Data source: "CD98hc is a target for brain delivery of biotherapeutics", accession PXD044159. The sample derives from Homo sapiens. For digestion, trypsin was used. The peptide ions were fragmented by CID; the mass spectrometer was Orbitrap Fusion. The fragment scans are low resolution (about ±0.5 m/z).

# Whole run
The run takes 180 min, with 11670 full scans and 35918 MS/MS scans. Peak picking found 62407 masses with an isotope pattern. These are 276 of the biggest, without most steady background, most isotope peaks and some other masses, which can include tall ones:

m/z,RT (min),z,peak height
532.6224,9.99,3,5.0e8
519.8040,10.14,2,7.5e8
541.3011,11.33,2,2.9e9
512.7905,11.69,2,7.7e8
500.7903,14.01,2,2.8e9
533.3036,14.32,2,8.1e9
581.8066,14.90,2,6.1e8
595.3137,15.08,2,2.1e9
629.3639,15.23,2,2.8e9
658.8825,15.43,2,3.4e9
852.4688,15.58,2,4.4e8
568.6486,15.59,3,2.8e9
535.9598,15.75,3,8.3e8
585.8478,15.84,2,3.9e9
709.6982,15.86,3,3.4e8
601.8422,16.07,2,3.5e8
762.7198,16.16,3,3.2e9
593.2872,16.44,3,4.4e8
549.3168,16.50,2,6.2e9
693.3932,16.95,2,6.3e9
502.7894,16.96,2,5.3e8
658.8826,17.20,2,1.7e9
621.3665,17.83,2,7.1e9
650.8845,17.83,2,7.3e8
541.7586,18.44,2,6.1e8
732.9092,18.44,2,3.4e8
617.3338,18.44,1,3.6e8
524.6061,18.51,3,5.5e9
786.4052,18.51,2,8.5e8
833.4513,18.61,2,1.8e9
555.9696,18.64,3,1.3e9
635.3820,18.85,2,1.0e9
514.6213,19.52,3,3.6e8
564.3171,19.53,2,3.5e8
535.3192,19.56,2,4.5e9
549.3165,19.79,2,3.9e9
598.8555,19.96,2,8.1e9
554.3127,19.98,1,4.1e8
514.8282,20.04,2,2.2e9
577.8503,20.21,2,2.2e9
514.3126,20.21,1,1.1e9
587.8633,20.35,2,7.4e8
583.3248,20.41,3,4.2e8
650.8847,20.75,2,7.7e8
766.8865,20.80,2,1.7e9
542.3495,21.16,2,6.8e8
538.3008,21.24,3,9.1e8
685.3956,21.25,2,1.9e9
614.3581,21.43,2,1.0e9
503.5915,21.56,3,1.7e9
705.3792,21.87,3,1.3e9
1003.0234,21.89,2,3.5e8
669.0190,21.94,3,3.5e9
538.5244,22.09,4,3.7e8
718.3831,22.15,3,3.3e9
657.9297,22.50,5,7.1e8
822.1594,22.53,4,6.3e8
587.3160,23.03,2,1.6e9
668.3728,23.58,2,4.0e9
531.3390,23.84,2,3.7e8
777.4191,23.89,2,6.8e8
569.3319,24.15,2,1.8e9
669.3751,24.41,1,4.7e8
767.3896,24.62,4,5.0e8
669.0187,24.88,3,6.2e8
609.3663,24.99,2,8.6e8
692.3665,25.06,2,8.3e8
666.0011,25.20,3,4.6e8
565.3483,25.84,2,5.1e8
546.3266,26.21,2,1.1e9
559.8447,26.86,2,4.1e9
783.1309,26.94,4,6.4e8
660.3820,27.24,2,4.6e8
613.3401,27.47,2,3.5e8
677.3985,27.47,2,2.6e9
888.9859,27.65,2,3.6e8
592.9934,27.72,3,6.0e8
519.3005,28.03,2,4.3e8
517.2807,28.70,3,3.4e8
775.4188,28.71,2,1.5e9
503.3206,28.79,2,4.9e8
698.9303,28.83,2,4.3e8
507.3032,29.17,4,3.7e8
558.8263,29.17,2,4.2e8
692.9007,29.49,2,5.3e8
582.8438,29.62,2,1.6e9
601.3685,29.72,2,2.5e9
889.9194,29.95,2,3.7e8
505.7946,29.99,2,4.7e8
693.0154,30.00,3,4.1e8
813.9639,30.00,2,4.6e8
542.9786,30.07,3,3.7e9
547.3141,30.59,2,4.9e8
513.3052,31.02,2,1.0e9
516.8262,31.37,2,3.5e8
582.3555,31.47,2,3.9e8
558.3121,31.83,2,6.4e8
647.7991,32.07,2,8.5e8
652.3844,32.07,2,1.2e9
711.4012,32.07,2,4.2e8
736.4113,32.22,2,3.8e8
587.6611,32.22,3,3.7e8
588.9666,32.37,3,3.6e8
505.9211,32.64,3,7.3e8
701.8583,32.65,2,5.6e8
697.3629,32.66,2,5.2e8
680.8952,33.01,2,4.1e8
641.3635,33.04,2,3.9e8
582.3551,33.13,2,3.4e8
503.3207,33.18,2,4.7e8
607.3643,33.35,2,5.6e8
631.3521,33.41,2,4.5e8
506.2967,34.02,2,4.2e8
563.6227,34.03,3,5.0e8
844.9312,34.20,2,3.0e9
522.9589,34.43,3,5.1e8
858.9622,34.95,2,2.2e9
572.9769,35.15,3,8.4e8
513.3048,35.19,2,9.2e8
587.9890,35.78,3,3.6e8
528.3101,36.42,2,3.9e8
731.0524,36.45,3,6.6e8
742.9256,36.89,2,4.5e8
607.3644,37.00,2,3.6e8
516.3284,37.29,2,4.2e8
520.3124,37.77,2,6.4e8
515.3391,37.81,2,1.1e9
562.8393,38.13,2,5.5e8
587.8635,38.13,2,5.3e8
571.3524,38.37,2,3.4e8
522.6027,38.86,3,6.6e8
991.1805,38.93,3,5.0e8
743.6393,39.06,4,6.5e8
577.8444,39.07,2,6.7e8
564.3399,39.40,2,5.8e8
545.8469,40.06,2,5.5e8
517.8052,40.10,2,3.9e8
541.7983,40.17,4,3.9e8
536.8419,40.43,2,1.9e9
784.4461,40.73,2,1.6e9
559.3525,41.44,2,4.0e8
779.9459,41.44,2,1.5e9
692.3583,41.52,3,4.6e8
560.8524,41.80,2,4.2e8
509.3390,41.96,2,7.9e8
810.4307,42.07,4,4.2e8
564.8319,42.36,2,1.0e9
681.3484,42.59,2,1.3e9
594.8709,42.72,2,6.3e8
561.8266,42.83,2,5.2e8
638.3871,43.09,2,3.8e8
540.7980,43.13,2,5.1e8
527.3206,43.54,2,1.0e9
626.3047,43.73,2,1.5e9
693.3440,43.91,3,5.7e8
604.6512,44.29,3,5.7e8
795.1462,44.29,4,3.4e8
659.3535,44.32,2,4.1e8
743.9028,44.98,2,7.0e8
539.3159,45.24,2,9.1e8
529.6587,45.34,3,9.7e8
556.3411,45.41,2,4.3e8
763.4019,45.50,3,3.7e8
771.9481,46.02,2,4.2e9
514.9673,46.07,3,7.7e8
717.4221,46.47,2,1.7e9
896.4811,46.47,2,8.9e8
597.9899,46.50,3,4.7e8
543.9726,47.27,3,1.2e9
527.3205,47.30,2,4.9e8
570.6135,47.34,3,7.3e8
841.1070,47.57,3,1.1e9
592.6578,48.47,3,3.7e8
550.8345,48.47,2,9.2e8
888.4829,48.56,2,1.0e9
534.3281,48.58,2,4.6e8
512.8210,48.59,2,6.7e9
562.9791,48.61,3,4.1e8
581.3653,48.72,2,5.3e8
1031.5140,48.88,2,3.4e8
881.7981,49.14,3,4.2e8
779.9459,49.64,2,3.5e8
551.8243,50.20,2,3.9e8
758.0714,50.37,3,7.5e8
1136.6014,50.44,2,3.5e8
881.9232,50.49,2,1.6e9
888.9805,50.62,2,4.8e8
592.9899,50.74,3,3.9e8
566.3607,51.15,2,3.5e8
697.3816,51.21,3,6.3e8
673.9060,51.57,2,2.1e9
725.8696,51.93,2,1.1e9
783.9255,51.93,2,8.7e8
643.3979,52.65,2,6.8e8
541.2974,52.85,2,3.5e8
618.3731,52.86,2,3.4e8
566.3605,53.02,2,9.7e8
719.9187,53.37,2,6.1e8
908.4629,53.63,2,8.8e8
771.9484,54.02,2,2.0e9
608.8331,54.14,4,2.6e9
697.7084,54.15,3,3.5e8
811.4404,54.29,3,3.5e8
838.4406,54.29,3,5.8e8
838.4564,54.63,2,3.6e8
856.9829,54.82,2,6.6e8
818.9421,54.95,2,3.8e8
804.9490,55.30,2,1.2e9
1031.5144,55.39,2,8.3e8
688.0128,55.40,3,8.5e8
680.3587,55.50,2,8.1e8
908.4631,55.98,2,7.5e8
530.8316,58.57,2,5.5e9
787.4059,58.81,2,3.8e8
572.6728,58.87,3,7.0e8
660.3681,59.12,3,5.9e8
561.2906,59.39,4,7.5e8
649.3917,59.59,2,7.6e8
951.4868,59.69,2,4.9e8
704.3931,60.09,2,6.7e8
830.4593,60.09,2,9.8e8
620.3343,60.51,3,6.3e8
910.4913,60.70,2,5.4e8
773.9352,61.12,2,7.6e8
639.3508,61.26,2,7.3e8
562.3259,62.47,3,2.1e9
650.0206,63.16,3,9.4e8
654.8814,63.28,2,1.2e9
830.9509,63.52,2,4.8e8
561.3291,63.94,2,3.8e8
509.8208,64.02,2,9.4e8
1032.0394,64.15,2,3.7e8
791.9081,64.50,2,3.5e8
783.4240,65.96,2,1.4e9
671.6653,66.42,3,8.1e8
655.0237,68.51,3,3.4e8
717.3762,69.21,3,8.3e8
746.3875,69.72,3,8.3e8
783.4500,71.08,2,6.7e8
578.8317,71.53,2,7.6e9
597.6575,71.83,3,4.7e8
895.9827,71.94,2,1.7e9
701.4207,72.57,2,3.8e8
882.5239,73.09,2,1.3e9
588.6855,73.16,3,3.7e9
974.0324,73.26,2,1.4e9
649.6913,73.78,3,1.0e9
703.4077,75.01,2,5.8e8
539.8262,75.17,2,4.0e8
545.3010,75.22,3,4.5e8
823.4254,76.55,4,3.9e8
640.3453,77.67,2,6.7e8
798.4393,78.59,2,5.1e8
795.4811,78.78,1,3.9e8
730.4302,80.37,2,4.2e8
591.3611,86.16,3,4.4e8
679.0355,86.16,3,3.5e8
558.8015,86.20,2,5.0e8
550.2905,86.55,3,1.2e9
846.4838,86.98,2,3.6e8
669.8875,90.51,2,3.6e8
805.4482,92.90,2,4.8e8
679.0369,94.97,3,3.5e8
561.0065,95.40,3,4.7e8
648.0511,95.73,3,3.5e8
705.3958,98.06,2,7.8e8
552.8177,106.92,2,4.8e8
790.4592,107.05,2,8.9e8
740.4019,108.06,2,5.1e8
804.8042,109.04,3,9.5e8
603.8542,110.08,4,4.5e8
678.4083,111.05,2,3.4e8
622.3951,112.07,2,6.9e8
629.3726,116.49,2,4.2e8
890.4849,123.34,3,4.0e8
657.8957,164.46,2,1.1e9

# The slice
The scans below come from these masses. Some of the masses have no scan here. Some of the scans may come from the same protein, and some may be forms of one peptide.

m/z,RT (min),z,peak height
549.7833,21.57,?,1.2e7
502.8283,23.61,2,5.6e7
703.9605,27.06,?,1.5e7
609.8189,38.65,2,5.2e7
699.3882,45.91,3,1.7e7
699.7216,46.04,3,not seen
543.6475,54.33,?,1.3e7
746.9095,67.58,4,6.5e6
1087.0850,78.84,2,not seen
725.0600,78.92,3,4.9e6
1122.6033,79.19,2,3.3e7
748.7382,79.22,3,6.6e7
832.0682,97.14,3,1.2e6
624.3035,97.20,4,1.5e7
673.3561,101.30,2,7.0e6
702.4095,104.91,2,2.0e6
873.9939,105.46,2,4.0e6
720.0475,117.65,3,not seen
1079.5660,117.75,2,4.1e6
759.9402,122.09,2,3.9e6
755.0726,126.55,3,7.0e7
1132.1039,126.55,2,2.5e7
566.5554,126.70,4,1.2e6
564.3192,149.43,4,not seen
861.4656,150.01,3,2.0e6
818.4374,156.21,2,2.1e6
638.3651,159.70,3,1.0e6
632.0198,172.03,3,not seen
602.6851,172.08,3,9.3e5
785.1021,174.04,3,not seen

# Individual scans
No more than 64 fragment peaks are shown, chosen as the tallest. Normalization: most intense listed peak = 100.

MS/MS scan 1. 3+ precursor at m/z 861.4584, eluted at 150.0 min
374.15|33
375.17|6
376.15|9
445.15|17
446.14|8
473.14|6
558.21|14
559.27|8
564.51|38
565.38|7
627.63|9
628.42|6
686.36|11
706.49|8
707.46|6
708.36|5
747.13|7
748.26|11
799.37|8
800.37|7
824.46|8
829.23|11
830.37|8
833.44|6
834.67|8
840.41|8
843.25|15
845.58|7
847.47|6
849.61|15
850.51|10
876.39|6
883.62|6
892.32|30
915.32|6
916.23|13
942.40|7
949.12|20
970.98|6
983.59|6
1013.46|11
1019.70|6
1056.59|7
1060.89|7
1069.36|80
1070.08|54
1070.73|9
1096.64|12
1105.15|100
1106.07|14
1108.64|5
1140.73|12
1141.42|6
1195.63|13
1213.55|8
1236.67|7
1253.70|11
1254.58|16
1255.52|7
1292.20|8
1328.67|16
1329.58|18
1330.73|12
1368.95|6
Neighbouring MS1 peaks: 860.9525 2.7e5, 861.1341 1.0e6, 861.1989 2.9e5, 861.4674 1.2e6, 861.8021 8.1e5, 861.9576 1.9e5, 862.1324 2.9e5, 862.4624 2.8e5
Peaks accounted for:
y3 +AQR 374.15
y4 +A 445.15
y5 +L 558.21
y6 +Q 686.36
y7 +L 799.37
y11 1253.70
y11++ 627.63
y21++ 1141.42
b6 829.23
b9++ +LNA 564.51
b11 +SN[+0.9840] 1329.58
b14++ +PEE 843.25
b15++ +V 892.32
b16++ +L 949.12
b17++ +Q 1013.46
b18++ +L 1069.36
b19++ +A 1105.15
b20++ +A 1140.73
y11-NH3 1236.67
y18-H2O++ 983.59
b21-H2O++ 1195.63
y3 iso1 375.17
b6 iso1 830.37
b11 iso1 1330.73
Likeliest peptide: [+229.1629]-AIGQTELNASN[+0.9840]PEEVLQLAAQR
Certainty: 70%
Alternative assignments: [+229.1629]-AIGQTELN[+0.9840]ASNPEEVLQLAAQR - 5%

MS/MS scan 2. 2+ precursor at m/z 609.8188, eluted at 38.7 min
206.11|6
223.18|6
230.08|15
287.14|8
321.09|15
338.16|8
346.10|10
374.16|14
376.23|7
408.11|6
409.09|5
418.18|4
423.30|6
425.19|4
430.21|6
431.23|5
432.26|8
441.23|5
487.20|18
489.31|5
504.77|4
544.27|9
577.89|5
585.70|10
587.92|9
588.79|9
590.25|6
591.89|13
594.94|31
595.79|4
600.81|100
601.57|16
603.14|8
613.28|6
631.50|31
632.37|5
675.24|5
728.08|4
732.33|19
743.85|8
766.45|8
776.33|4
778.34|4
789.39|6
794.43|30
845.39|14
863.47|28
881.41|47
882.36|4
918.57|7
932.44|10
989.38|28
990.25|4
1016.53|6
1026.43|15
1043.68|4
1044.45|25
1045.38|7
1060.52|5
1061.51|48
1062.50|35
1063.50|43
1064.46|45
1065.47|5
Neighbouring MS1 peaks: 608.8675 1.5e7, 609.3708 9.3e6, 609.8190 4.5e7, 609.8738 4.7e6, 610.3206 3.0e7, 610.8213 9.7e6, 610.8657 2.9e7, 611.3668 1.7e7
Peaks accounted for:
y2 +YR 338.16
y3 +S 425.19
y5 +SY 675.24
y6 +G 732.33
y7 +L 845.39
y7++ 423.30
y8 +S 932.44
b1 +[+229.1629]-G 287.14
b2 +S 374.16
b3 +L 487.20
b4 +G 544.27
b5 +S 631.50
b6 +Y 794.43
b7 +S 881.41
b8 +Y 1044.45
y2-NH3 321.09
y3-NH3 408.11
b5-H2O 613.28
b6-H2O 776.33
b7-H2O 863.47
b8-H2O 1026.43
a2 346.10
a8 1016.53
precursor-H2O++ 600.81
b5 iso1 632.37
b7 iso1 882.36
b8 iso1 1045.38
Likeliest peptide: [+229.1629]-GSLGSYSYR
Certainty: 99%

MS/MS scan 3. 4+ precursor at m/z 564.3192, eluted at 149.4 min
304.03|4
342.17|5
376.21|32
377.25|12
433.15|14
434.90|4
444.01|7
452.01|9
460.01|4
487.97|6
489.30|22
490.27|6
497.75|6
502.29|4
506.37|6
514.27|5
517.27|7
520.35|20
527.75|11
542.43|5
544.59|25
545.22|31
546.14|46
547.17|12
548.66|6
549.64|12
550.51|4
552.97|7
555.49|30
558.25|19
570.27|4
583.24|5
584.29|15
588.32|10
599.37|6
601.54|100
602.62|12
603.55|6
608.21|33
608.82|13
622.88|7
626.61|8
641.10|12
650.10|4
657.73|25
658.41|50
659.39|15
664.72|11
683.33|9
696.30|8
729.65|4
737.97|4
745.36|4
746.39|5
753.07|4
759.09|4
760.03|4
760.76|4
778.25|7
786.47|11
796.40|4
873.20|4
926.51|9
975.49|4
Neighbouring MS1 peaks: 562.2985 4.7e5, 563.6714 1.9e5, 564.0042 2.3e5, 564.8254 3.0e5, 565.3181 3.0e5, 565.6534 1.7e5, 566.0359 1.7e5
Peaks accounted for:
y2 +ER 304.03
y3 +E 433.15
y4 +L 546.14
y6 +AQ 745.36
y9++ +LTQ 544.59
y10++ +Q 608.21
y11++ +I 664.72
y13++ +DQ 786.47
b5 683.33
b7 +DQ 926.51
b8++ +I 520.35
b10++ +QL 641.10
b4 or b9++ 584.29
y4 iso1 547.17
Likeliest peptide: [+229.1629]-IIGAVDQIQLTQAQLEER
Certainty: 99%

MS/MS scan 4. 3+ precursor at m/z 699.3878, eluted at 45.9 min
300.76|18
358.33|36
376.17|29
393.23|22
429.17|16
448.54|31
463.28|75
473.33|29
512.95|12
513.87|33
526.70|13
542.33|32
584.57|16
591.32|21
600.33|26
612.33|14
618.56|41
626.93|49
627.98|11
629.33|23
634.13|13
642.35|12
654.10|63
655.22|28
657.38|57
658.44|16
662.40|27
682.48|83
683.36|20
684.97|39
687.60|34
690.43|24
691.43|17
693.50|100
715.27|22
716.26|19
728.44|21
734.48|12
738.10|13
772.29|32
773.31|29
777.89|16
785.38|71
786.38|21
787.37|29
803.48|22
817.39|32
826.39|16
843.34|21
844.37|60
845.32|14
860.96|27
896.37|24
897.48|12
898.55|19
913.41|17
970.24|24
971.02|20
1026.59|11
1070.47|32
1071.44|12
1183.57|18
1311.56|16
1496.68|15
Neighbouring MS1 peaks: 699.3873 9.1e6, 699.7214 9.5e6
Peaks accounted for:
y1 +K[+229.1629] 376.17
y2 +S 463.28
y3 +H 600.33
y3++ 300.76
y4 +G 657.38
y5 +A 728.44
y6 +G 785.38
y6++ 393.23
y7 +Q 913.41
y8 +L 1026.59
y8++ 513.87
y10++ +PE 626.93
y13++ +ASG 734.48
y14++ +S 777.89
y17++ +GAI 898.55
b3 +[+229.1629]-AGA 429.17
b4 +I 542.33
b5 +S 629.33
b7 +AS 787.37
b8 +G 844.37
b10 +PE 1070.47
b11 +L 1183.57
b12 +Q 1311.56
b13++ +G 684.97
b15 +AG 1496.68
b16++ +H 817.39
y7-NH3 896.37
b8-H2O 826.39
b10-H2O++ 526.70
b2 or y1-H2O 358.33
b17++ or y16-H2O++ 860.96
precursor-H2O+++ 693.50
y4 iso1 658.44
y6 iso1 786.38
b8 iso1 845.32
y7-NH3 iso1 897.48
b10 iso1 1071.44
Likeliest peptide: [+229.1629]-AGAISASGPELQGAGHSK[+229.1629]
Certainty: 99%

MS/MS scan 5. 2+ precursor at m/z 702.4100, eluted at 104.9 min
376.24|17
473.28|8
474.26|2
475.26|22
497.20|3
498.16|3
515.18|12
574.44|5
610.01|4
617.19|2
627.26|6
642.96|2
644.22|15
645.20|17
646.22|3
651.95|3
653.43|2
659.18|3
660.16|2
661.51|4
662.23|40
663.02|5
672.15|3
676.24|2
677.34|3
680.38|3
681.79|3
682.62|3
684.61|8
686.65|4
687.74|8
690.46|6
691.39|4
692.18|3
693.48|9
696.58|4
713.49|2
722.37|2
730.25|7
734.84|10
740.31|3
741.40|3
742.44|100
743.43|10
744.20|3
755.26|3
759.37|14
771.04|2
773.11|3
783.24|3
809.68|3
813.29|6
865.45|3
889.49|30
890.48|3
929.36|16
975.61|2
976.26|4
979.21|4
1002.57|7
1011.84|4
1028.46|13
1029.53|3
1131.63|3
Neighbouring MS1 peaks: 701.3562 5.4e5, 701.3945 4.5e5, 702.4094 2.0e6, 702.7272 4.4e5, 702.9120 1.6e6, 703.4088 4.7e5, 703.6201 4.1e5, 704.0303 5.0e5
Peaks accounted for:
y1 +K[+229.1629] 376.24
y2 +V 475.26
y3 +V 574.44
y5 +PA 742.44
y6 +F 889.49
y7 +L 1002.57
y8 +E 1131.63
b5 515.18
b6 +F 662.23
b7 +P 759.37
b9 +AV 929.36
b10 +V 1028.46
b5-H2O 497.20
b6-H2O 644.22
b8-NH3 813.29
precursor-H2O++ 693.48
y5 iso1 743.43
y6 iso1 890.48
b10 iso1 1029.53
Likeliest peptide: NASELFPAVVK[+229.1629]
Certainty: 99%

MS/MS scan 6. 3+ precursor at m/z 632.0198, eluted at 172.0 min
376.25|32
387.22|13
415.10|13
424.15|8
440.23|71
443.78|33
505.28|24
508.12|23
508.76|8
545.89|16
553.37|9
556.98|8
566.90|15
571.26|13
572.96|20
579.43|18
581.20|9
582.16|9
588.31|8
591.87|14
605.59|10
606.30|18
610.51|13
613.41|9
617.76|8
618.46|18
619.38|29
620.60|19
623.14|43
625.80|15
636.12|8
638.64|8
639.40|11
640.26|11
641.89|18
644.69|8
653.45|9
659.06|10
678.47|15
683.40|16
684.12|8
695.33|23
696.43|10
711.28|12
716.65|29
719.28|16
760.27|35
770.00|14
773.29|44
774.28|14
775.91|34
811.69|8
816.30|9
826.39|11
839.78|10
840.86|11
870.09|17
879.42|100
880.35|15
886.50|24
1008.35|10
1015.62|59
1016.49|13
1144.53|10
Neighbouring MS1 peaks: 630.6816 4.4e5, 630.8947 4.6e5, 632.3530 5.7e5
Peaks accounted for:
y6 683.40
y8 +PV 879.42
y8++ 440.23
y9 +E 1008.35
y11++ +IL 617.76
b5 773.29
b6 +L 886.50
b6++ 443.78
b7 +E 1015.62
b8++ +P 556.98
b9++ +V 606.30
b10++ +A 641.89
b12++ +QQ 770.00
b13++ +I 826.39
b14++ +S 870.09
b5 iso1 774.28
y8 iso1 880.35
b7 iso1 1016.49
Likeliest peptide: [+229.1629]-TIESILEPVAQQISH
Certainty: 90%

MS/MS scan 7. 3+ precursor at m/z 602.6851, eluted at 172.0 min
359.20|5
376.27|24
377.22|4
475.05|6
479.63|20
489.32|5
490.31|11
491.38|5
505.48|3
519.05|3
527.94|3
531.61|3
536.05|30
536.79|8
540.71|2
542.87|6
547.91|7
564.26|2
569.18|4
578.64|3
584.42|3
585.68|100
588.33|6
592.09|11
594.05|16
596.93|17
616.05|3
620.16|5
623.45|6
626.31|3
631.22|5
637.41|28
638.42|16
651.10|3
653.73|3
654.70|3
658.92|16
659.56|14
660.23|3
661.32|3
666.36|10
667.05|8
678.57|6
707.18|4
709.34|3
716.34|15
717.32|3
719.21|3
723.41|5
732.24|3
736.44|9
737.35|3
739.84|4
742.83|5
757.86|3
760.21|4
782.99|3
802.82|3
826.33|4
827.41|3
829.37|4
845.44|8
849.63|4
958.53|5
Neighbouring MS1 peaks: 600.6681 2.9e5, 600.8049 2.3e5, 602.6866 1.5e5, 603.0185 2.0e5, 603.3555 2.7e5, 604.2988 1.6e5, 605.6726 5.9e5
Peaks accounted for:
y1 +K[+229.1629] 376.27
y2 +N 490.31
y3 +F 637.41
y4 +V 736.44
y5 +L 849.63
y10++ 667.05
b7++ 479.63
b8++ +L 536.05
b9++ +V 585.68
b10++ +F 658.92
b11++ +N 716.34
precursor-H2O+++ 596.93
y1 iso1 377.22
y2 iso1 491.38
y4 iso1 737.35
Likeliest peptide: [+229.1629]-DEDGLVVLVFNK[+229.1629]
Certainty: 99%

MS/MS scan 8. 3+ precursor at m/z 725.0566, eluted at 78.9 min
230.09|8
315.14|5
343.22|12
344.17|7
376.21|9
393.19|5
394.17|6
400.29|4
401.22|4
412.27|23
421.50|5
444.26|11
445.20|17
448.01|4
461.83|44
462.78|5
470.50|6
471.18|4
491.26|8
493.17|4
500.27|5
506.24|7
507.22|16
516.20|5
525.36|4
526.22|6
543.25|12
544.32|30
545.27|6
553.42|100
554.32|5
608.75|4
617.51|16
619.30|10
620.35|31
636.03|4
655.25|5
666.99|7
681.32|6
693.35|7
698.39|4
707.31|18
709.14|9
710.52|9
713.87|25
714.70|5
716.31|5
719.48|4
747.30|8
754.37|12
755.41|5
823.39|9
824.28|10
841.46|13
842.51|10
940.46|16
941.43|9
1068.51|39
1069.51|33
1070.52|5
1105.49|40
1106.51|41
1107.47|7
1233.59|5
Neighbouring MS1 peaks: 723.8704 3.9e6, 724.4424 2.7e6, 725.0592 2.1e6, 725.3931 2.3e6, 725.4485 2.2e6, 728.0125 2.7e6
Peaks accounted for:
y1 +K[+229.1629] 376.21
y2 +D 491.26
y3 +Q 619.30
y4 +Q 747.30
y7 +PNF 1105.49
y7++ 553.42
y8 +Q 1233.59
y8++ 617.51
y9++ +V 666.99
y10++ +S 710.52
b4 655.25
b5 +V 754.37
b6 +S 841.46
b7 +V 940.46
b8 +Q 1068.51
b11++ +PNF 713.87
y7-H2O++ 544.32
b6-H2O 823.39
b7-H2O++ 461.83
y12++ or b6-NH3 824.28
b5 iso1 755.41
b7 iso1 941.43
b8 iso1 1069.51
Likeliest peptide: [+229.1629]-PEAQVSVQPNFQQDK[+229.1629]
Certainty: 99%

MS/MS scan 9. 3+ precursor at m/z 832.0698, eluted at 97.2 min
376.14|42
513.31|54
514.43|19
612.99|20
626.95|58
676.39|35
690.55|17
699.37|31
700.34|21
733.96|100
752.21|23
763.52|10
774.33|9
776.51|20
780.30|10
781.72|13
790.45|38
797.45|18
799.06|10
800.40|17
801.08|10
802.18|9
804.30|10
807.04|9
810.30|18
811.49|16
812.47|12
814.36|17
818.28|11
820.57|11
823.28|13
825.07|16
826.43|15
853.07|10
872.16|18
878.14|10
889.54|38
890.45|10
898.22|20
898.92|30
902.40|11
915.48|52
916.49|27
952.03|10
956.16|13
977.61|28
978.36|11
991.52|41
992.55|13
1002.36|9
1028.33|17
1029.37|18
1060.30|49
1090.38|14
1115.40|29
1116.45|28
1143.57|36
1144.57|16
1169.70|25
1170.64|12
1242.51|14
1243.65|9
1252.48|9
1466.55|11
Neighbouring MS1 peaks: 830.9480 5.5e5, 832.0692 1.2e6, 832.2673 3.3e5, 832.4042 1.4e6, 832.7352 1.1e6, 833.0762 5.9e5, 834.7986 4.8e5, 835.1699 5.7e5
Peaks accounted for:
y1 +K[+229.1629] 376.14
y2 +H 513.31
y3 +W 699.37
y5 +SE 915.48
y7 +DI 1143.57
y8 +V 1242.51
y9++ +H 690.55
y12++ +YSL 872.16
b4 752.21
b6 +YS 1002.36
b7 +L 1115.40
b8 +H 1252.48
b8++ 626.95
b9++ +V 676.39
b10 +D 1466.55
b10++ 733.96
b14++ 991.52
b15++ +H 1060.30
y8-H2O++ 612.99
b12-H2O++ 825.07
b13-H2O++ 889.54
b11++ or y11++ 790.45
y2 iso1 514.43
y5 iso1 916.49
y7 iso1 1144.57
y8 iso1 1243.65
Likeliest peptide: [+229.1629]-SC[+57.0215]C[+57.0215]DYSLHVDISEWHK[+229.1629]
Certainty: 99%

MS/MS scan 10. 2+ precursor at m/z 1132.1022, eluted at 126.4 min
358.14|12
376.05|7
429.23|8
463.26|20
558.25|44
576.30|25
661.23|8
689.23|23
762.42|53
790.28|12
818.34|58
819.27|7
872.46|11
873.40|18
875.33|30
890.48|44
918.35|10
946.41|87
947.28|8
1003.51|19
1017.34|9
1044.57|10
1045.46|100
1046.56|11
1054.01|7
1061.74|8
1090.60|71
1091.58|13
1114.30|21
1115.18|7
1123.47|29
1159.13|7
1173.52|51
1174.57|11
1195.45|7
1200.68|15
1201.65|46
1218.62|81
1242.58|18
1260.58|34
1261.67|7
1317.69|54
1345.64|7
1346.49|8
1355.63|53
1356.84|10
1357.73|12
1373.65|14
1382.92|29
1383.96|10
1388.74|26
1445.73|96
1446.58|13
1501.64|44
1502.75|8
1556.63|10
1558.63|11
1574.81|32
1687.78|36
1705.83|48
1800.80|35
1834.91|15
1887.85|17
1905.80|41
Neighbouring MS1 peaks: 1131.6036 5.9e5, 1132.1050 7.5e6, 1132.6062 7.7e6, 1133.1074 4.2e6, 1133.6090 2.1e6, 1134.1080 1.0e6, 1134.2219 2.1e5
Peaks accounted for:
y1 +K[+229.1629] 376.05
y2 +S 463.26
y3 +L 576.30
y5 +GE 762.42
y6 +Q 890.48
y7 +I 1003.51
y8 +S 1090.60
y9 +Q 1218.62
y10 +V 1317.69
y11 +A 1388.74
y12 +G 1445.73
y13 +E 1574.81
y14 +M 1705.83
y15 +E 1834.91
y16 +A 1905.80
b1 +[+229.1629]-Q 358.14
b2 +A 429.23
b3 +E 558.25
b4 +M 689.23
b5 +E 818.34
b6 +G 875.33
b7 +A 946.41
b8 +V 1045.46
b9 +Q 1173.52
b10 +S 1260.58
b11 +I 1373.65
b12 +Q 1501.64
b13 +G 1558.63
b14 +E 1687.78
b15 +L 1800.80
b16 +S 1887.85
y6-H2O 872.46
y6-NH3 873.40
y9-H2O 1200.68
y9-NH3 1201.65
b10-H2O 1242.58
b11-H2O 1355.63
a4 661.23
a5 790.28
a11 1345.64
a7 or y15++ 918.35
b5 iso1 819.27
b7 iso1 947.28
b8 iso1 1046.56
y8 iso1 1091.58
b9 iso1 1174.57
b10 iso1 1261.67
y12 iso1 1446.58
b12 iso1 1502.75
Likeliest peptide: [+229.1629]-QAEMEGAVQSIQGELSK[+229.1629]
Certainty: 99%

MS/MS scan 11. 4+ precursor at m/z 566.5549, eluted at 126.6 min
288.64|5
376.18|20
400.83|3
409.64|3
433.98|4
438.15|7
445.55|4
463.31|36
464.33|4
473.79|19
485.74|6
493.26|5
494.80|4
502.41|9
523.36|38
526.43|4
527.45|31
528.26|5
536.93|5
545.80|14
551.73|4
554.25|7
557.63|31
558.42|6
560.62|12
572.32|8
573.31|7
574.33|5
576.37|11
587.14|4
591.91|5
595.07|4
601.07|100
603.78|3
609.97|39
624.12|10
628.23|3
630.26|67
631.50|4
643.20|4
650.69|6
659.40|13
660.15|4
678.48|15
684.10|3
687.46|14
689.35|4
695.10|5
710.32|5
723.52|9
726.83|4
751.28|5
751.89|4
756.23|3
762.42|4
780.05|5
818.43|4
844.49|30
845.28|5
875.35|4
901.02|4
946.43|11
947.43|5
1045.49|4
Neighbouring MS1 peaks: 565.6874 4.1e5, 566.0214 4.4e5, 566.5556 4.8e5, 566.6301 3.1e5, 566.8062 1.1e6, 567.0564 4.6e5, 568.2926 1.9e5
The same neutral mass as scan 10, in a different charge state and at about the same time. The peaks in common include scan 10's b5, b6, b7, b8, y1, y2, y3 and y5.
Peaks accounted for:
y1 +K[+229.1629] 376.18
y2 +S 463.31
y3 +L 576.37
y5 +GE 762.42
y7++ +IQ 502.41
y8++ +S 545.80
y9++ +Q 609.97
y10++ +V 659.40
y11++ +A 695.10
y12++ +G 723.52
b4 689.35
b5 +E 818.43
b6 +G 875.35
b7 +A 946.43
b7++ 473.79
b8 +V 1045.49
b8++ 523.36
b14++ 844.49
b11-H2O++ 678.48
b11++ or y4-H2O 687.46
y2 iso1 464.33
b7 iso1 947.43
Likeliest peptide: [+229.1629]-QAEMEGAVQSIQGELSK[+229.1629]
Certainty: 99%

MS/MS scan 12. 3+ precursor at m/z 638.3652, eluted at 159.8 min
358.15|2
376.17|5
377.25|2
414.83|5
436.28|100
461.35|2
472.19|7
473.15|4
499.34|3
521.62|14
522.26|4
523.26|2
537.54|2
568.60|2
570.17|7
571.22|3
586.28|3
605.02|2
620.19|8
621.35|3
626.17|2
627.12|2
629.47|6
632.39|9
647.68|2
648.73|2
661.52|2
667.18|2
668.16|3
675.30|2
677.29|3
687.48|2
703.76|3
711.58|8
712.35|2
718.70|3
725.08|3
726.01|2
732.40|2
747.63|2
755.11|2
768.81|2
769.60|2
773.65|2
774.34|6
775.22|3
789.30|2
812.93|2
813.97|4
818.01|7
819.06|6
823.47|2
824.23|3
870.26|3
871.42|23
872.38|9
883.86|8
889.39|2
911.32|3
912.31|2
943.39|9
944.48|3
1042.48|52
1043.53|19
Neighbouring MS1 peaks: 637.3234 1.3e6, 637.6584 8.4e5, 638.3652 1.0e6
Peaks accounted for:
y1 +K[+229.1629] 376.17
y3 +ED 620.19
y4 +G 677.29
y5 +P 774.34
y6 +P 871.42
y6++ 436.28
b6 943.39
b7 +V 1042.48
b7++ 521.62
y11-H2O++ or b11++ 711.58
precursor-H2O+++ 632.39
y3 iso1 621.35
y5 iso1 775.22
y6 iso1 872.38
b6 iso1 944.48
b7 iso1 1043.53
Likeliest peptide: [+229.1629]-IMQLLDVPPGEDK[+229.1629]
Certainty: 99%

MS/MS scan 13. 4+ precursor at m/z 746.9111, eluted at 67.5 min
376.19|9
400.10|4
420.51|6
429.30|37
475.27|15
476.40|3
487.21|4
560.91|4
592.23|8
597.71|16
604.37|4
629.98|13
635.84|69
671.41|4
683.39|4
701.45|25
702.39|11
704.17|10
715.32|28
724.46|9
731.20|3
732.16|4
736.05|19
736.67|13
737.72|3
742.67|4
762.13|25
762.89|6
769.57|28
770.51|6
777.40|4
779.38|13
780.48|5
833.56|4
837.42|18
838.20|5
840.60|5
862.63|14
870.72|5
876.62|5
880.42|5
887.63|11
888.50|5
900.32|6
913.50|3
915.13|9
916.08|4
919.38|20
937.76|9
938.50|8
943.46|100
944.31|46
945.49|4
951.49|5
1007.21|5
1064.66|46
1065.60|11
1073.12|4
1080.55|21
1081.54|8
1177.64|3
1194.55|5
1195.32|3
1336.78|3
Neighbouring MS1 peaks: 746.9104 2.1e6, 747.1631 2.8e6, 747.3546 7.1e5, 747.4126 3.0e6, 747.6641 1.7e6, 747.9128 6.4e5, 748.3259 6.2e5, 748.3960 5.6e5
Peaks accounted for:
y1 +K[+229.1629] 376.19
y2 +V 475.27
y3 +E 604.37
y4 +P 701.45
y5++ +R 429.30
y10++ 671.41
y12++ +PV 769.57
y15+++ +NPR 635.84
b2 +[+229.1629]-GL 400.10
b3 +S 487.21
b5 +YE 779.38
b6 +T 880.42
b7 +A 951.49
b8 +E 1080.55
b9 +N 1194.55
b11++ +PR 724.46
b15++ 915.13
b17++ +LA 1007.21
b18++ +D 1064.66
b19+++ +R 762.13
b21+++ +PE 837.42
y4-H2O 683.39
y5-NH3 840.60
b9-NH3 1177.64
b11-H2O++ 715.32
y14+++ or b9++ 597.71
y21+++ or b6-H2O 862.63
y2 iso1 476.40
y4 iso1 702.39
b5 iso1 780.48
b8 iso1 1081.54
Likeliest peptide: [+229.1629]-GLSYETAENPRPVGQLADRPEVK[+229.1629]
Certainty: 99%

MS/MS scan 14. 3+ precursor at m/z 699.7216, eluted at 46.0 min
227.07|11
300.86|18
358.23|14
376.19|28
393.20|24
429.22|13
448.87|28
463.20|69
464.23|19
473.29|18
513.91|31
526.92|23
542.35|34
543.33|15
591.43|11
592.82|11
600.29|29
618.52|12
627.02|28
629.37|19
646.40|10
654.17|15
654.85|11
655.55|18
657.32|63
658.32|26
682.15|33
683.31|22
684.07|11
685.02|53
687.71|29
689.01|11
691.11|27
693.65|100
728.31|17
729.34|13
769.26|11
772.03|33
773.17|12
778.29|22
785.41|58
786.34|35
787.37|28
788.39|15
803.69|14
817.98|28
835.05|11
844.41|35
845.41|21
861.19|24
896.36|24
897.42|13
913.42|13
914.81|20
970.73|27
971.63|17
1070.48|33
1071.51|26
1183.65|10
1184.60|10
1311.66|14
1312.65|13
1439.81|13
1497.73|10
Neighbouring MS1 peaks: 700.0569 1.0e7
Peaks accounted for:
y1 +K[+229.1629] 376.19
y2 +S 463.20
y3 +H 600.29
y3++ 300.86
y4 +G 657.32
y5 +A 728.31
y6 +G 785.41
y6++ 393.20
y7 +Q 913.42
y8++ +L 513.91
y10++ +PE 627.02
y11++ +G 655.55
y14++ +SAS 778.29
b3 +[+229.1629]-AGA 429.22
b4 +I 542.35
b5 +S 629.37
b8 +ASG 844.41
b10 +PE 1070.48
b11 +L 1183.65
b12 +Q 1311.66
b13++ +G 685.02
b14 +A 1439.81
y11-H2O++ 646.40
b10-H2O++ 526.92
b2 or y1-H2O 358.23
b17++ or y16-H2O++ 861.19
precursor-H2O+++ 693.65
y2 iso1 464.23
b4 iso1 543.33
y4 iso1 658.32
y6 iso1 786.34
b8 iso1 845.41
b10 iso1 1071.51
b12 iso1 1312.65
Likeliest peptide: [+229.1629]-AGAISASGPELQGAGHSK[+229.1629] via the M+1 peak
Certainty: 80%

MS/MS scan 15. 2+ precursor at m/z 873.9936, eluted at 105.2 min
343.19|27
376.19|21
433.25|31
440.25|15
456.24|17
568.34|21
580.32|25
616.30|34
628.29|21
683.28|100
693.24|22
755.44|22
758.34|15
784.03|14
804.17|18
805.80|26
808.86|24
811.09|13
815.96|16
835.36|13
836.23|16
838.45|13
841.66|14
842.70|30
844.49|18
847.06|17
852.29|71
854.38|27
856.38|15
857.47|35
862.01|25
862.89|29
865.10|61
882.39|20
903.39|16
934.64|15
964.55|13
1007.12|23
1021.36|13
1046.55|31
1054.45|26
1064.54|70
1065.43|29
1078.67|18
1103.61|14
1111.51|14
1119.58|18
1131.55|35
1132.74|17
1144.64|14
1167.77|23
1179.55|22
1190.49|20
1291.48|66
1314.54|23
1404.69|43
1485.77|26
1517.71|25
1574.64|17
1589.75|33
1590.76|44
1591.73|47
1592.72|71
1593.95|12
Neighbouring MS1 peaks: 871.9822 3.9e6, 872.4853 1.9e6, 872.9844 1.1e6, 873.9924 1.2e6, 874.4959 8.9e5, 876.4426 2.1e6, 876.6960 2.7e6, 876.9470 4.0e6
Peaks accounted for:
y5 616.30
y8 +TGE 903.39
y10 +SE 1119.58
y11 +A 1190.49
y12 +T 1291.48
y13 +I 1404.69
b1 +[+229.1629]-L 343.19
b2 +I 456.24
b4 +TA 628.29
b6 +SE 844.49
b9 +TGE 1131.55
b12 +QLI 1485.77
precursor-H2O++ 865.10
b9 iso1 1132.74
Likeliest peptide: [+229.1629]-LITASETGEQLISR
Certainty: 90%
Alternative assignments: [+229.1629]-PLQDQNELFGK[+229.1629] - 5%

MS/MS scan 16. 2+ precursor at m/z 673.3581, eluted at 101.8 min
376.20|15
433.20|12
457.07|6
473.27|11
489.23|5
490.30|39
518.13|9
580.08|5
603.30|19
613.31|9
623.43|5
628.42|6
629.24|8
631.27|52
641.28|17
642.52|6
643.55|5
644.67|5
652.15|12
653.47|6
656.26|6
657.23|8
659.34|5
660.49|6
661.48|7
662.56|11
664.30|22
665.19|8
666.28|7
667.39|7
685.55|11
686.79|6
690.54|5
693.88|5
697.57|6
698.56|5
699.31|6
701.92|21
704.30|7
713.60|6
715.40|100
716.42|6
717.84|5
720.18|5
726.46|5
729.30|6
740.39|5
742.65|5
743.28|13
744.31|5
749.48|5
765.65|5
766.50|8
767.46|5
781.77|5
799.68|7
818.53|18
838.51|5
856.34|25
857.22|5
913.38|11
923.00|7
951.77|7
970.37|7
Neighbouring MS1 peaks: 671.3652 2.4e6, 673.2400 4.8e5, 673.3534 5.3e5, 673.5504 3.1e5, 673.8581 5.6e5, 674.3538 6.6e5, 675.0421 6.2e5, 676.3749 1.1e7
Peaks accounted for:
y1 +K[+229.1629] 376.20
y3 +GG 490.30
y4 +I 603.30
y5 +Y 766.50
b6 743.28
b7 +I 856.34
b9 +GG 970.37
y3-NH3 473.27
b4 or y2 433.20
b8 or y6 913.38
precursor-H2O++ 664.30
b6 iso1 744.31
y5 iso1 767.46
b7 iso1 857.22
Likeliest peptide: GFDLM[+15.9949]YIGGK[+229.1629]
Certainty: 99%

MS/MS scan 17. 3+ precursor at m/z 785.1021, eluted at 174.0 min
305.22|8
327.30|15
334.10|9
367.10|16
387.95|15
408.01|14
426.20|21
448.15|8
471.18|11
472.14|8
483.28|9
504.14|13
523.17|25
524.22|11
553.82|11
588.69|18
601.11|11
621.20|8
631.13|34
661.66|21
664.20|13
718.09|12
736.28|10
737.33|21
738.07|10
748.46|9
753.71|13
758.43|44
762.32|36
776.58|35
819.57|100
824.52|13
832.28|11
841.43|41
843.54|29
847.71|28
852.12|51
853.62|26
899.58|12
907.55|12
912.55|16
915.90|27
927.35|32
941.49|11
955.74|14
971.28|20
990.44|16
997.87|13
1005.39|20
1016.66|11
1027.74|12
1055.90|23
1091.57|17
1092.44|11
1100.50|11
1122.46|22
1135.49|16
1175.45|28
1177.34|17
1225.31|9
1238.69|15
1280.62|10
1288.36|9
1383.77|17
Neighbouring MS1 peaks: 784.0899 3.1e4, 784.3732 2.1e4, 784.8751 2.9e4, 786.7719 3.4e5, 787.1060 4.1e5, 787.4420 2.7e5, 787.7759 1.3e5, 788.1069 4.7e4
Peaks accounted for: none made
Likeliest peptide: unassigned

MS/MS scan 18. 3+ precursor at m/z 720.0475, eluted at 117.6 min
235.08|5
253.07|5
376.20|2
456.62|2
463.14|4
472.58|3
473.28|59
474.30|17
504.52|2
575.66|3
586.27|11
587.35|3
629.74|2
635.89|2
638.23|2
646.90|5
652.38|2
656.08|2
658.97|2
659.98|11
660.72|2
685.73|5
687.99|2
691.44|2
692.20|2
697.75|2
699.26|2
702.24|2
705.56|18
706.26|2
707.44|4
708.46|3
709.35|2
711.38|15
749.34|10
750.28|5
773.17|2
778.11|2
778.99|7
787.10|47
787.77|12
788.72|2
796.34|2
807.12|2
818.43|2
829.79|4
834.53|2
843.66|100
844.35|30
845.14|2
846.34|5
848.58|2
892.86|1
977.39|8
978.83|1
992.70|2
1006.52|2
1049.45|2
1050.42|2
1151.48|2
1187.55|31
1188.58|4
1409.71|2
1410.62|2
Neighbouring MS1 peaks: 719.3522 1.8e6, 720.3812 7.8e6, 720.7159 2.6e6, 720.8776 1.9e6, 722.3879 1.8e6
Peaks accounted for:
y1 +K[+229.1629] 376.20
y2 +P 473.28
y3 +I 586.27
y4 +Y 749.34
y10++ 697.75
b4 707.44
b8 1049.45
b9++ +T 575.66
b11++ +C[+57.0215]V 705.56
b12++ +Y 787.10
b13++ +I 843.66
b10-H2O++ 646.90
b13-H2O++ 834.53
y2 iso1 474.30
y3 iso1 587.35
y4 iso1 750.28
Likeliest peptide: [+229.1629]-EGYQGDGLTC[+57.0215]VYIPK[+229.1629]
Certainty: 90%

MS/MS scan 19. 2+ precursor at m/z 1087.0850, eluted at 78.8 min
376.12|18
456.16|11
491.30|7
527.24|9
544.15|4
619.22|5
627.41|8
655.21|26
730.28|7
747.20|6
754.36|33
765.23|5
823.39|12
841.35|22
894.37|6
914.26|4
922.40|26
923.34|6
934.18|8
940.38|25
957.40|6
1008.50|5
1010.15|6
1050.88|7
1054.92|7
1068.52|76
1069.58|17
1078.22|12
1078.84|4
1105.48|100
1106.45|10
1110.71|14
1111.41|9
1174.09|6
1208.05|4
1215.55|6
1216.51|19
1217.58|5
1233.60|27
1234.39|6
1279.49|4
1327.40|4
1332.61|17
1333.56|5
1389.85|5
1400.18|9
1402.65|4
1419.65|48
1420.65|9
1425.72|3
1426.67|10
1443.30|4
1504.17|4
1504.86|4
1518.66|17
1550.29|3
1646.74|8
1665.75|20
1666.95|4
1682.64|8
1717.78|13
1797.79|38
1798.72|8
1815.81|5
The same neutral mass as scan 8, at another charge and at about the same time. Shared peaks include that scan's b7, b8, y1, y2, y3, y4, y7 and y8.
Peaks accounted for:
y1 +K[+229.1629] 376.12
y2 +D 491.30
y3 +Q 619.22
y4 +Q 747.20
y5 +F 894.37
y6 +N 1008.50
y7 +P 1105.48
y8 +Q 1233.60
y9 +V 1332.61
y10 +S 1419.65
y11 +V 1518.66
y12 +Q 1646.74
y13 +A 1717.78
b2 +[+229.1629]-PE 456.16
b3 +A 527.24
b4 +Q 655.21
b5 +V 754.36
b6 +S 841.35
b7 +V 940.38
b8 +Q 1068.52
b10 +PN 1279.49
b11 +F 1426.67
b13 +QQ 1682.64
b14 +D 1797.79
y4-NH3 730.28
y7-H2O++ 544.15
y8-H2O 1215.55
y8-NH3 1216.51
y10-NH3 1402.65
b6-H2O 823.39
b7-H2O 922.40
b13-NH3 1665.75
a4 627.41
precursor-H2O++ 1078.22
b8 iso1 1069.58
y7 iso1 1106.45
y8-NH3 iso1 1217.58
y9 iso1 1333.56
y10 iso1 1420.65
b14 iso1 1798.72
Likeliest peptide: [+229.1629]-PEAQVSVQPNFQQDK[+229.1629]
Certainty: 99%

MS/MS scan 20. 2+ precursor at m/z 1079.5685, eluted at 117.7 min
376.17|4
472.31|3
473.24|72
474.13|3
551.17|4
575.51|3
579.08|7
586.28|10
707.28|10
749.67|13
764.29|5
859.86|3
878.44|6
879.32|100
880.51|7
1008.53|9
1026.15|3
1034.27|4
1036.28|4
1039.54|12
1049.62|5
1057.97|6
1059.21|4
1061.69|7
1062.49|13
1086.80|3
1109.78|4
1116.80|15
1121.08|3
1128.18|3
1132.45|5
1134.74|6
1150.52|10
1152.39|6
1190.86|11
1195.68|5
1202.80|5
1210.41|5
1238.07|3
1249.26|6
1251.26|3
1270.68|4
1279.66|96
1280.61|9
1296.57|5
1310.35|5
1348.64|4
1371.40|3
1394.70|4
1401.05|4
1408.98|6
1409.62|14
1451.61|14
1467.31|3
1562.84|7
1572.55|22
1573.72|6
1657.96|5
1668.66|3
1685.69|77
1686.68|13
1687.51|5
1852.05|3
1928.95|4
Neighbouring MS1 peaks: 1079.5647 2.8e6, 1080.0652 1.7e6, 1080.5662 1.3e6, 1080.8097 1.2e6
Same neutral mass as scan 18, in a different charge state and at about the same time. The peaks in common include that scan's b4, y1, y2 and y3.
Peaks accounted for:
y1 +K[+229.1629] 376.17
y2 +P 473.24
y3 +I 586.28
y6 +C[+57.0215]VY 1008.53
y9 +GLT 1279.66
y10 +D 1394.70
y11 +G 1451.61
b3 +[+229.1629]-EGY 579.08
b4 +Q 707.28
b5 +G 764.29
b6 +D 879.32
b9 +GLT 1150.52
b11 +C[+57.0215]V 1409.62
b12 +Y 1572.55
b13 +I 1685.69
b9-H2O 1132.45
b13-NH3 1668.66
a3 551.17
y2 iso1 474.13
b6 iso1 880.51
y9 iso1 1280.61
b12 iso1 1573.72
b13 iso1 1686.68
Likeliest peptide: [+229.1629]-EGYQGDGLTC[+57.0215]VYIPK[+229.1629]
Certainty: 99%

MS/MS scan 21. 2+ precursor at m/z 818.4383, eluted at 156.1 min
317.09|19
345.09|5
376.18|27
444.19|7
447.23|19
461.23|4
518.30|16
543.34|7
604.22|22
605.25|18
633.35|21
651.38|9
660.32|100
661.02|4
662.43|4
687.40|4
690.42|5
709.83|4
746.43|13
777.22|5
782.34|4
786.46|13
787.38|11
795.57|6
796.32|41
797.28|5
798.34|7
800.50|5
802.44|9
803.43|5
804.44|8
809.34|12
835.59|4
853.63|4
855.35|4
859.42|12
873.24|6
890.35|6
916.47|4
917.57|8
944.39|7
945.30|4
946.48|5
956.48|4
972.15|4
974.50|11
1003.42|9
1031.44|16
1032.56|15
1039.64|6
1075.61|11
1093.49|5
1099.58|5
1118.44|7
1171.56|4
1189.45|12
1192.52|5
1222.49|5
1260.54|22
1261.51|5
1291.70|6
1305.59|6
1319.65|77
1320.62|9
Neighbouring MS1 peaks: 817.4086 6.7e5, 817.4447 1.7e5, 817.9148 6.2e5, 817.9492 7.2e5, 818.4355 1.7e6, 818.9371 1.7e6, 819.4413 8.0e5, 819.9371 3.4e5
Peaks accounted for:
y5 543.34
y7 +PH 777.22
y8 +I 890.35
y9 +L 1003.42
y11 +C[+57.0215]R 1319.65
y11++ 660.32
b1 +[+229.1629]-S 317.09
b3 +C[+57.0215]R 633.35
b4 +L 746.43
b5 +I 859.42
b6 +P 956.48
b7 +H 1093.49
y11-H2O++ 651.38
b7-H2O 1075.61
precursor-H2O++ 809.34
y11 iso1 1320.62
Likeliest peptide: [+229.1629]-SC[+57.0215]RLIPHSGSHR
Certainty: 98%

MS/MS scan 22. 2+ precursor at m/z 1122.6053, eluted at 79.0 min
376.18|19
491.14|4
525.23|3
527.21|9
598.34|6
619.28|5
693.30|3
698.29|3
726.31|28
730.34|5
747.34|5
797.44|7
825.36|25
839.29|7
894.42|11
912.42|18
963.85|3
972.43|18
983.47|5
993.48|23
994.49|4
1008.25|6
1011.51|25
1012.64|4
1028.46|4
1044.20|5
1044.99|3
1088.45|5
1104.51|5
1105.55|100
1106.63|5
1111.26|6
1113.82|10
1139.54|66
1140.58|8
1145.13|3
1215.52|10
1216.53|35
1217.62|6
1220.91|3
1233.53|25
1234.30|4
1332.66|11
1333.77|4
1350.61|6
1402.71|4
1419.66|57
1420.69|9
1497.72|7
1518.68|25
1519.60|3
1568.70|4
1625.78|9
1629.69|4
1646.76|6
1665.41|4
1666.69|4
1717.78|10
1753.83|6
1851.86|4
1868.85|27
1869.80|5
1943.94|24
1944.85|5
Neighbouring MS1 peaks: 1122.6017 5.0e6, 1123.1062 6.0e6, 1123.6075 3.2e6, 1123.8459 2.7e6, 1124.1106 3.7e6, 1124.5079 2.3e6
Against scan 19, the neutral mass is about 71.04 Da heavier. The peaks in common include scan 19's y4, y7, y8, y9, y10, y11, y12 and y13. Shifted by that mass: that scan's b2 to 527.21 (b3 here), b3 to 598.34 (b4 here), b4 to 726.31 (b5 here), b5 to 825.36 (b6 here), b6 to 912.42 (b7 here).
Peaks accounted for:
y1 +K[+229.1629] 376.18
y2 +D 491.14
y3 +Q 619.28
y4 +Q 747.34
y7 +PNF 1105.55
y8 +Q 1233.53
y9 +V 1332.66
y10 +S 1419.66
y11 +V 1518.68
y12 +Q 1646.76
y13 +A 1717.78
y15 +PE 1943.94
y15++ 972.43
b3 +[+229.1629]-APE 527.21
b4 +A 598.34
b5 +Q 726.31
b6 +V 825.36
b7 +S 912.42
b8 +V 1011.51
b9 +Q 1139.54
b11 +PN 1350.61
b12 +F 1497.72
b13 +Q 1625.78
b14 +Q 1753.83
b15 +D 1868.85
y4-NH3 730.34
y7-NH3 1088.45
y8-H2O 1215.52
y8-NH3 1216.53
y10-NH3 1402.71
y12-NH3 1629.69
b8-H2O 993.48
b15-NH3 1851.86
a5 698.29
a6 797.44
a8 983.47
y5 or b7-H2O 894.42
precursor-H2O++ 1113.82
b8 iso1 1012.64
y7 iso1 1106.63
b9 iso1 1140.58
y8-NH3 iso1 1217.62
y10 iso1 1420.69
y11 iso1 1519.60
b15 iso1 1869.80
y15 iso1 1944.85
Likeliest peptide: [+229.1629]-APEAQVSVQPNFQQDK[+229.1629]
Certainty: 99%

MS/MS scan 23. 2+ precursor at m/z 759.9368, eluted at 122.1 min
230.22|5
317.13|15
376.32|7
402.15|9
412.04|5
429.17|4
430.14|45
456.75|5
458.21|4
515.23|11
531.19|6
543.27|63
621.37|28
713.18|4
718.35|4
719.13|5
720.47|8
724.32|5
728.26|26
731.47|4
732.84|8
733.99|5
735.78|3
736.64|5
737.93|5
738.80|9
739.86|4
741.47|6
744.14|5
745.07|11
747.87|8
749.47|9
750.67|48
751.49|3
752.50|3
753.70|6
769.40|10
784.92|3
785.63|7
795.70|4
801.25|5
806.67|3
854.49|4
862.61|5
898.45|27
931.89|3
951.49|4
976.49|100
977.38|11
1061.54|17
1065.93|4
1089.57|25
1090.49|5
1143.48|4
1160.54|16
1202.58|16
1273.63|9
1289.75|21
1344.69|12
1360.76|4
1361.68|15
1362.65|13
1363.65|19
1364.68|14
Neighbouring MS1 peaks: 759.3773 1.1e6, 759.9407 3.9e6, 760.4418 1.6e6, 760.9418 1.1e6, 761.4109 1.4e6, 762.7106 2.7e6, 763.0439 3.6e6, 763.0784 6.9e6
Peaks accounted for:
y4 458.21
y5 +Y 621.37
y8 +PEE 976.49
y9 +I 1089.57
y10 +I 1202.58
b1 +[+229.1629]-S 317.13
b2 +I 430.14
b3 +I 543.27
b5 +PE 769.40
b6 +E 898.45
b7 +Y 1061.54
b8 +V 1160.54
b9 +L 1273.63
b10 +A 1344.69
a2 402.15
a3 515.23
a5 741.47
precursor-H2O++ 750.67
y8 iso1 977.38
y9 iso1 1090.49
Likeliest peptide: [+229.1629]-SIIPEEYVLAR
Certainty: 99%

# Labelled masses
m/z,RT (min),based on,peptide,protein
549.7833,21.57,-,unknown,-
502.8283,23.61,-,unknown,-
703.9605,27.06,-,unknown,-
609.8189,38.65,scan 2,[+229.1629]-GSLGSYSYR,PTGDS
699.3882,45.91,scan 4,[+229.1629]-AGAISASGPELQGAGHSK[+229.1629],AHNAK
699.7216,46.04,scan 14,[+229.1629]-AGAISASGPELQGAGHSK[+229.1629] via the M+1 peak (uncertain),"AHNAK, if the peptide is right"
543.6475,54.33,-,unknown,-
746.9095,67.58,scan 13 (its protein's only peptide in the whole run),[+229.1629]-GLSYETAENPRPVGQLADRPEVK[+229.1629],RTN1 (rests on one peptide)
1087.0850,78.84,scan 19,[+229.1629]-PEAQVSVQPNFQQDK[+229.1629],PTGDS
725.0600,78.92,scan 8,[+229.1629]-PEAQVSVQPNFQQDK[+229.1629],PTGDS
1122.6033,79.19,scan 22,[+229.1629]-APEAQVSVQPNFQQDK[+229.1629],PTGDS
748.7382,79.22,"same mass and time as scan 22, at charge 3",[+229.1629]-APEAQVSVQPNFQQDK[+229.1629],PTGDS
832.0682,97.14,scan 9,[+229.1629]-SC[+57.0215]C[+57.0215]DYSLHVDISEWHK[+229.1629],DPYSL2
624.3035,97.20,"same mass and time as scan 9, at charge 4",[+229.1629]-SC[+57.0215]C[+57.0215]DYSLHVDISEWHK[+229.1629],DPYSL2
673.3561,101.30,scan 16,GFDLM[+15.9949]YIGGK[+229.1629],NPNT
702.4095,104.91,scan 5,NASELFPAVVK[+229.1629],AP3B1
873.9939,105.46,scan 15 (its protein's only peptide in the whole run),[+229.1629]-LITASETGEQLISR,TTC28 (rests on one peptide)
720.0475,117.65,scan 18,[+229.1629]-EGYQGDGLTC[+57.0215]VYIPK[+229.1629],NPNT
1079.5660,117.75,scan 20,[+229.1629]-EGYQGDGLTC[+57.0215]VYIPK[+229.1629],NPNT
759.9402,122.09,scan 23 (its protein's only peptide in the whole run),[+229.1629]-SIIPEEYVLAR,KCNJ8 (rests on one peptide)
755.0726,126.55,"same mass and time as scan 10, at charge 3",[+229.1629]-QAEMEGAVQSIQGELSK[+229.1629],CAVIN1
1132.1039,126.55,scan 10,[+229.1629]-QAEMEGAVQSIQGELSK[+229.1629],CAVIN1
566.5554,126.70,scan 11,[+229.1629]-QAEMEGAVQSIQGELSK[+229.1629],CAVIN1
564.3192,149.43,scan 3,[+229.1629]-IIGAVDQIQLTQAQLEER,CAVIN1
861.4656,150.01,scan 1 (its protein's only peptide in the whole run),[+229.1629]-AIGQTELNASN[+0.9840]PEEVLQLAAQR (uncertain),"INTS8, if the peptide is right (rests on one peptide)"
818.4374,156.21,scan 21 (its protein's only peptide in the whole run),[+229.1629]-SC[+57.0215]RLIPHSGSHR,CRYGD (rests on one peptide)
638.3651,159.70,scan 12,[+229.1629]-IMQLLDVPPGEDK[+229.1629],FARSB
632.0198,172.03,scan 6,[+229.1629]-TIESILEPVAQQISH,VCL
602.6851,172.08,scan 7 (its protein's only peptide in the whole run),[+229.1629]-DEDGLVVLVFNK[+229.1629],NUP54 (rests on one peptide)
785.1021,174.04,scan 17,unknown,-

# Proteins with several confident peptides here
- Scans 2, 8, 19 and 22: 3 peptides of Prostaglandin-H2 D-isomerase (PTGDS, P41222). These scans cover residues 23-38 and 100-108 of its 190 residues.
- Scans 3, 10 and 11: 2 peptides of Caveolae-associated protein 1 (CAVIN1, Q6NZI2). These scans cover residues 61-95 of its 390 residues.
- Scans 16, 18 and 20: 2 peptides of Nephronectin (NPNT, Q6UXI9). These scans cover residues 200-209 and 244-258 of its 565 residues.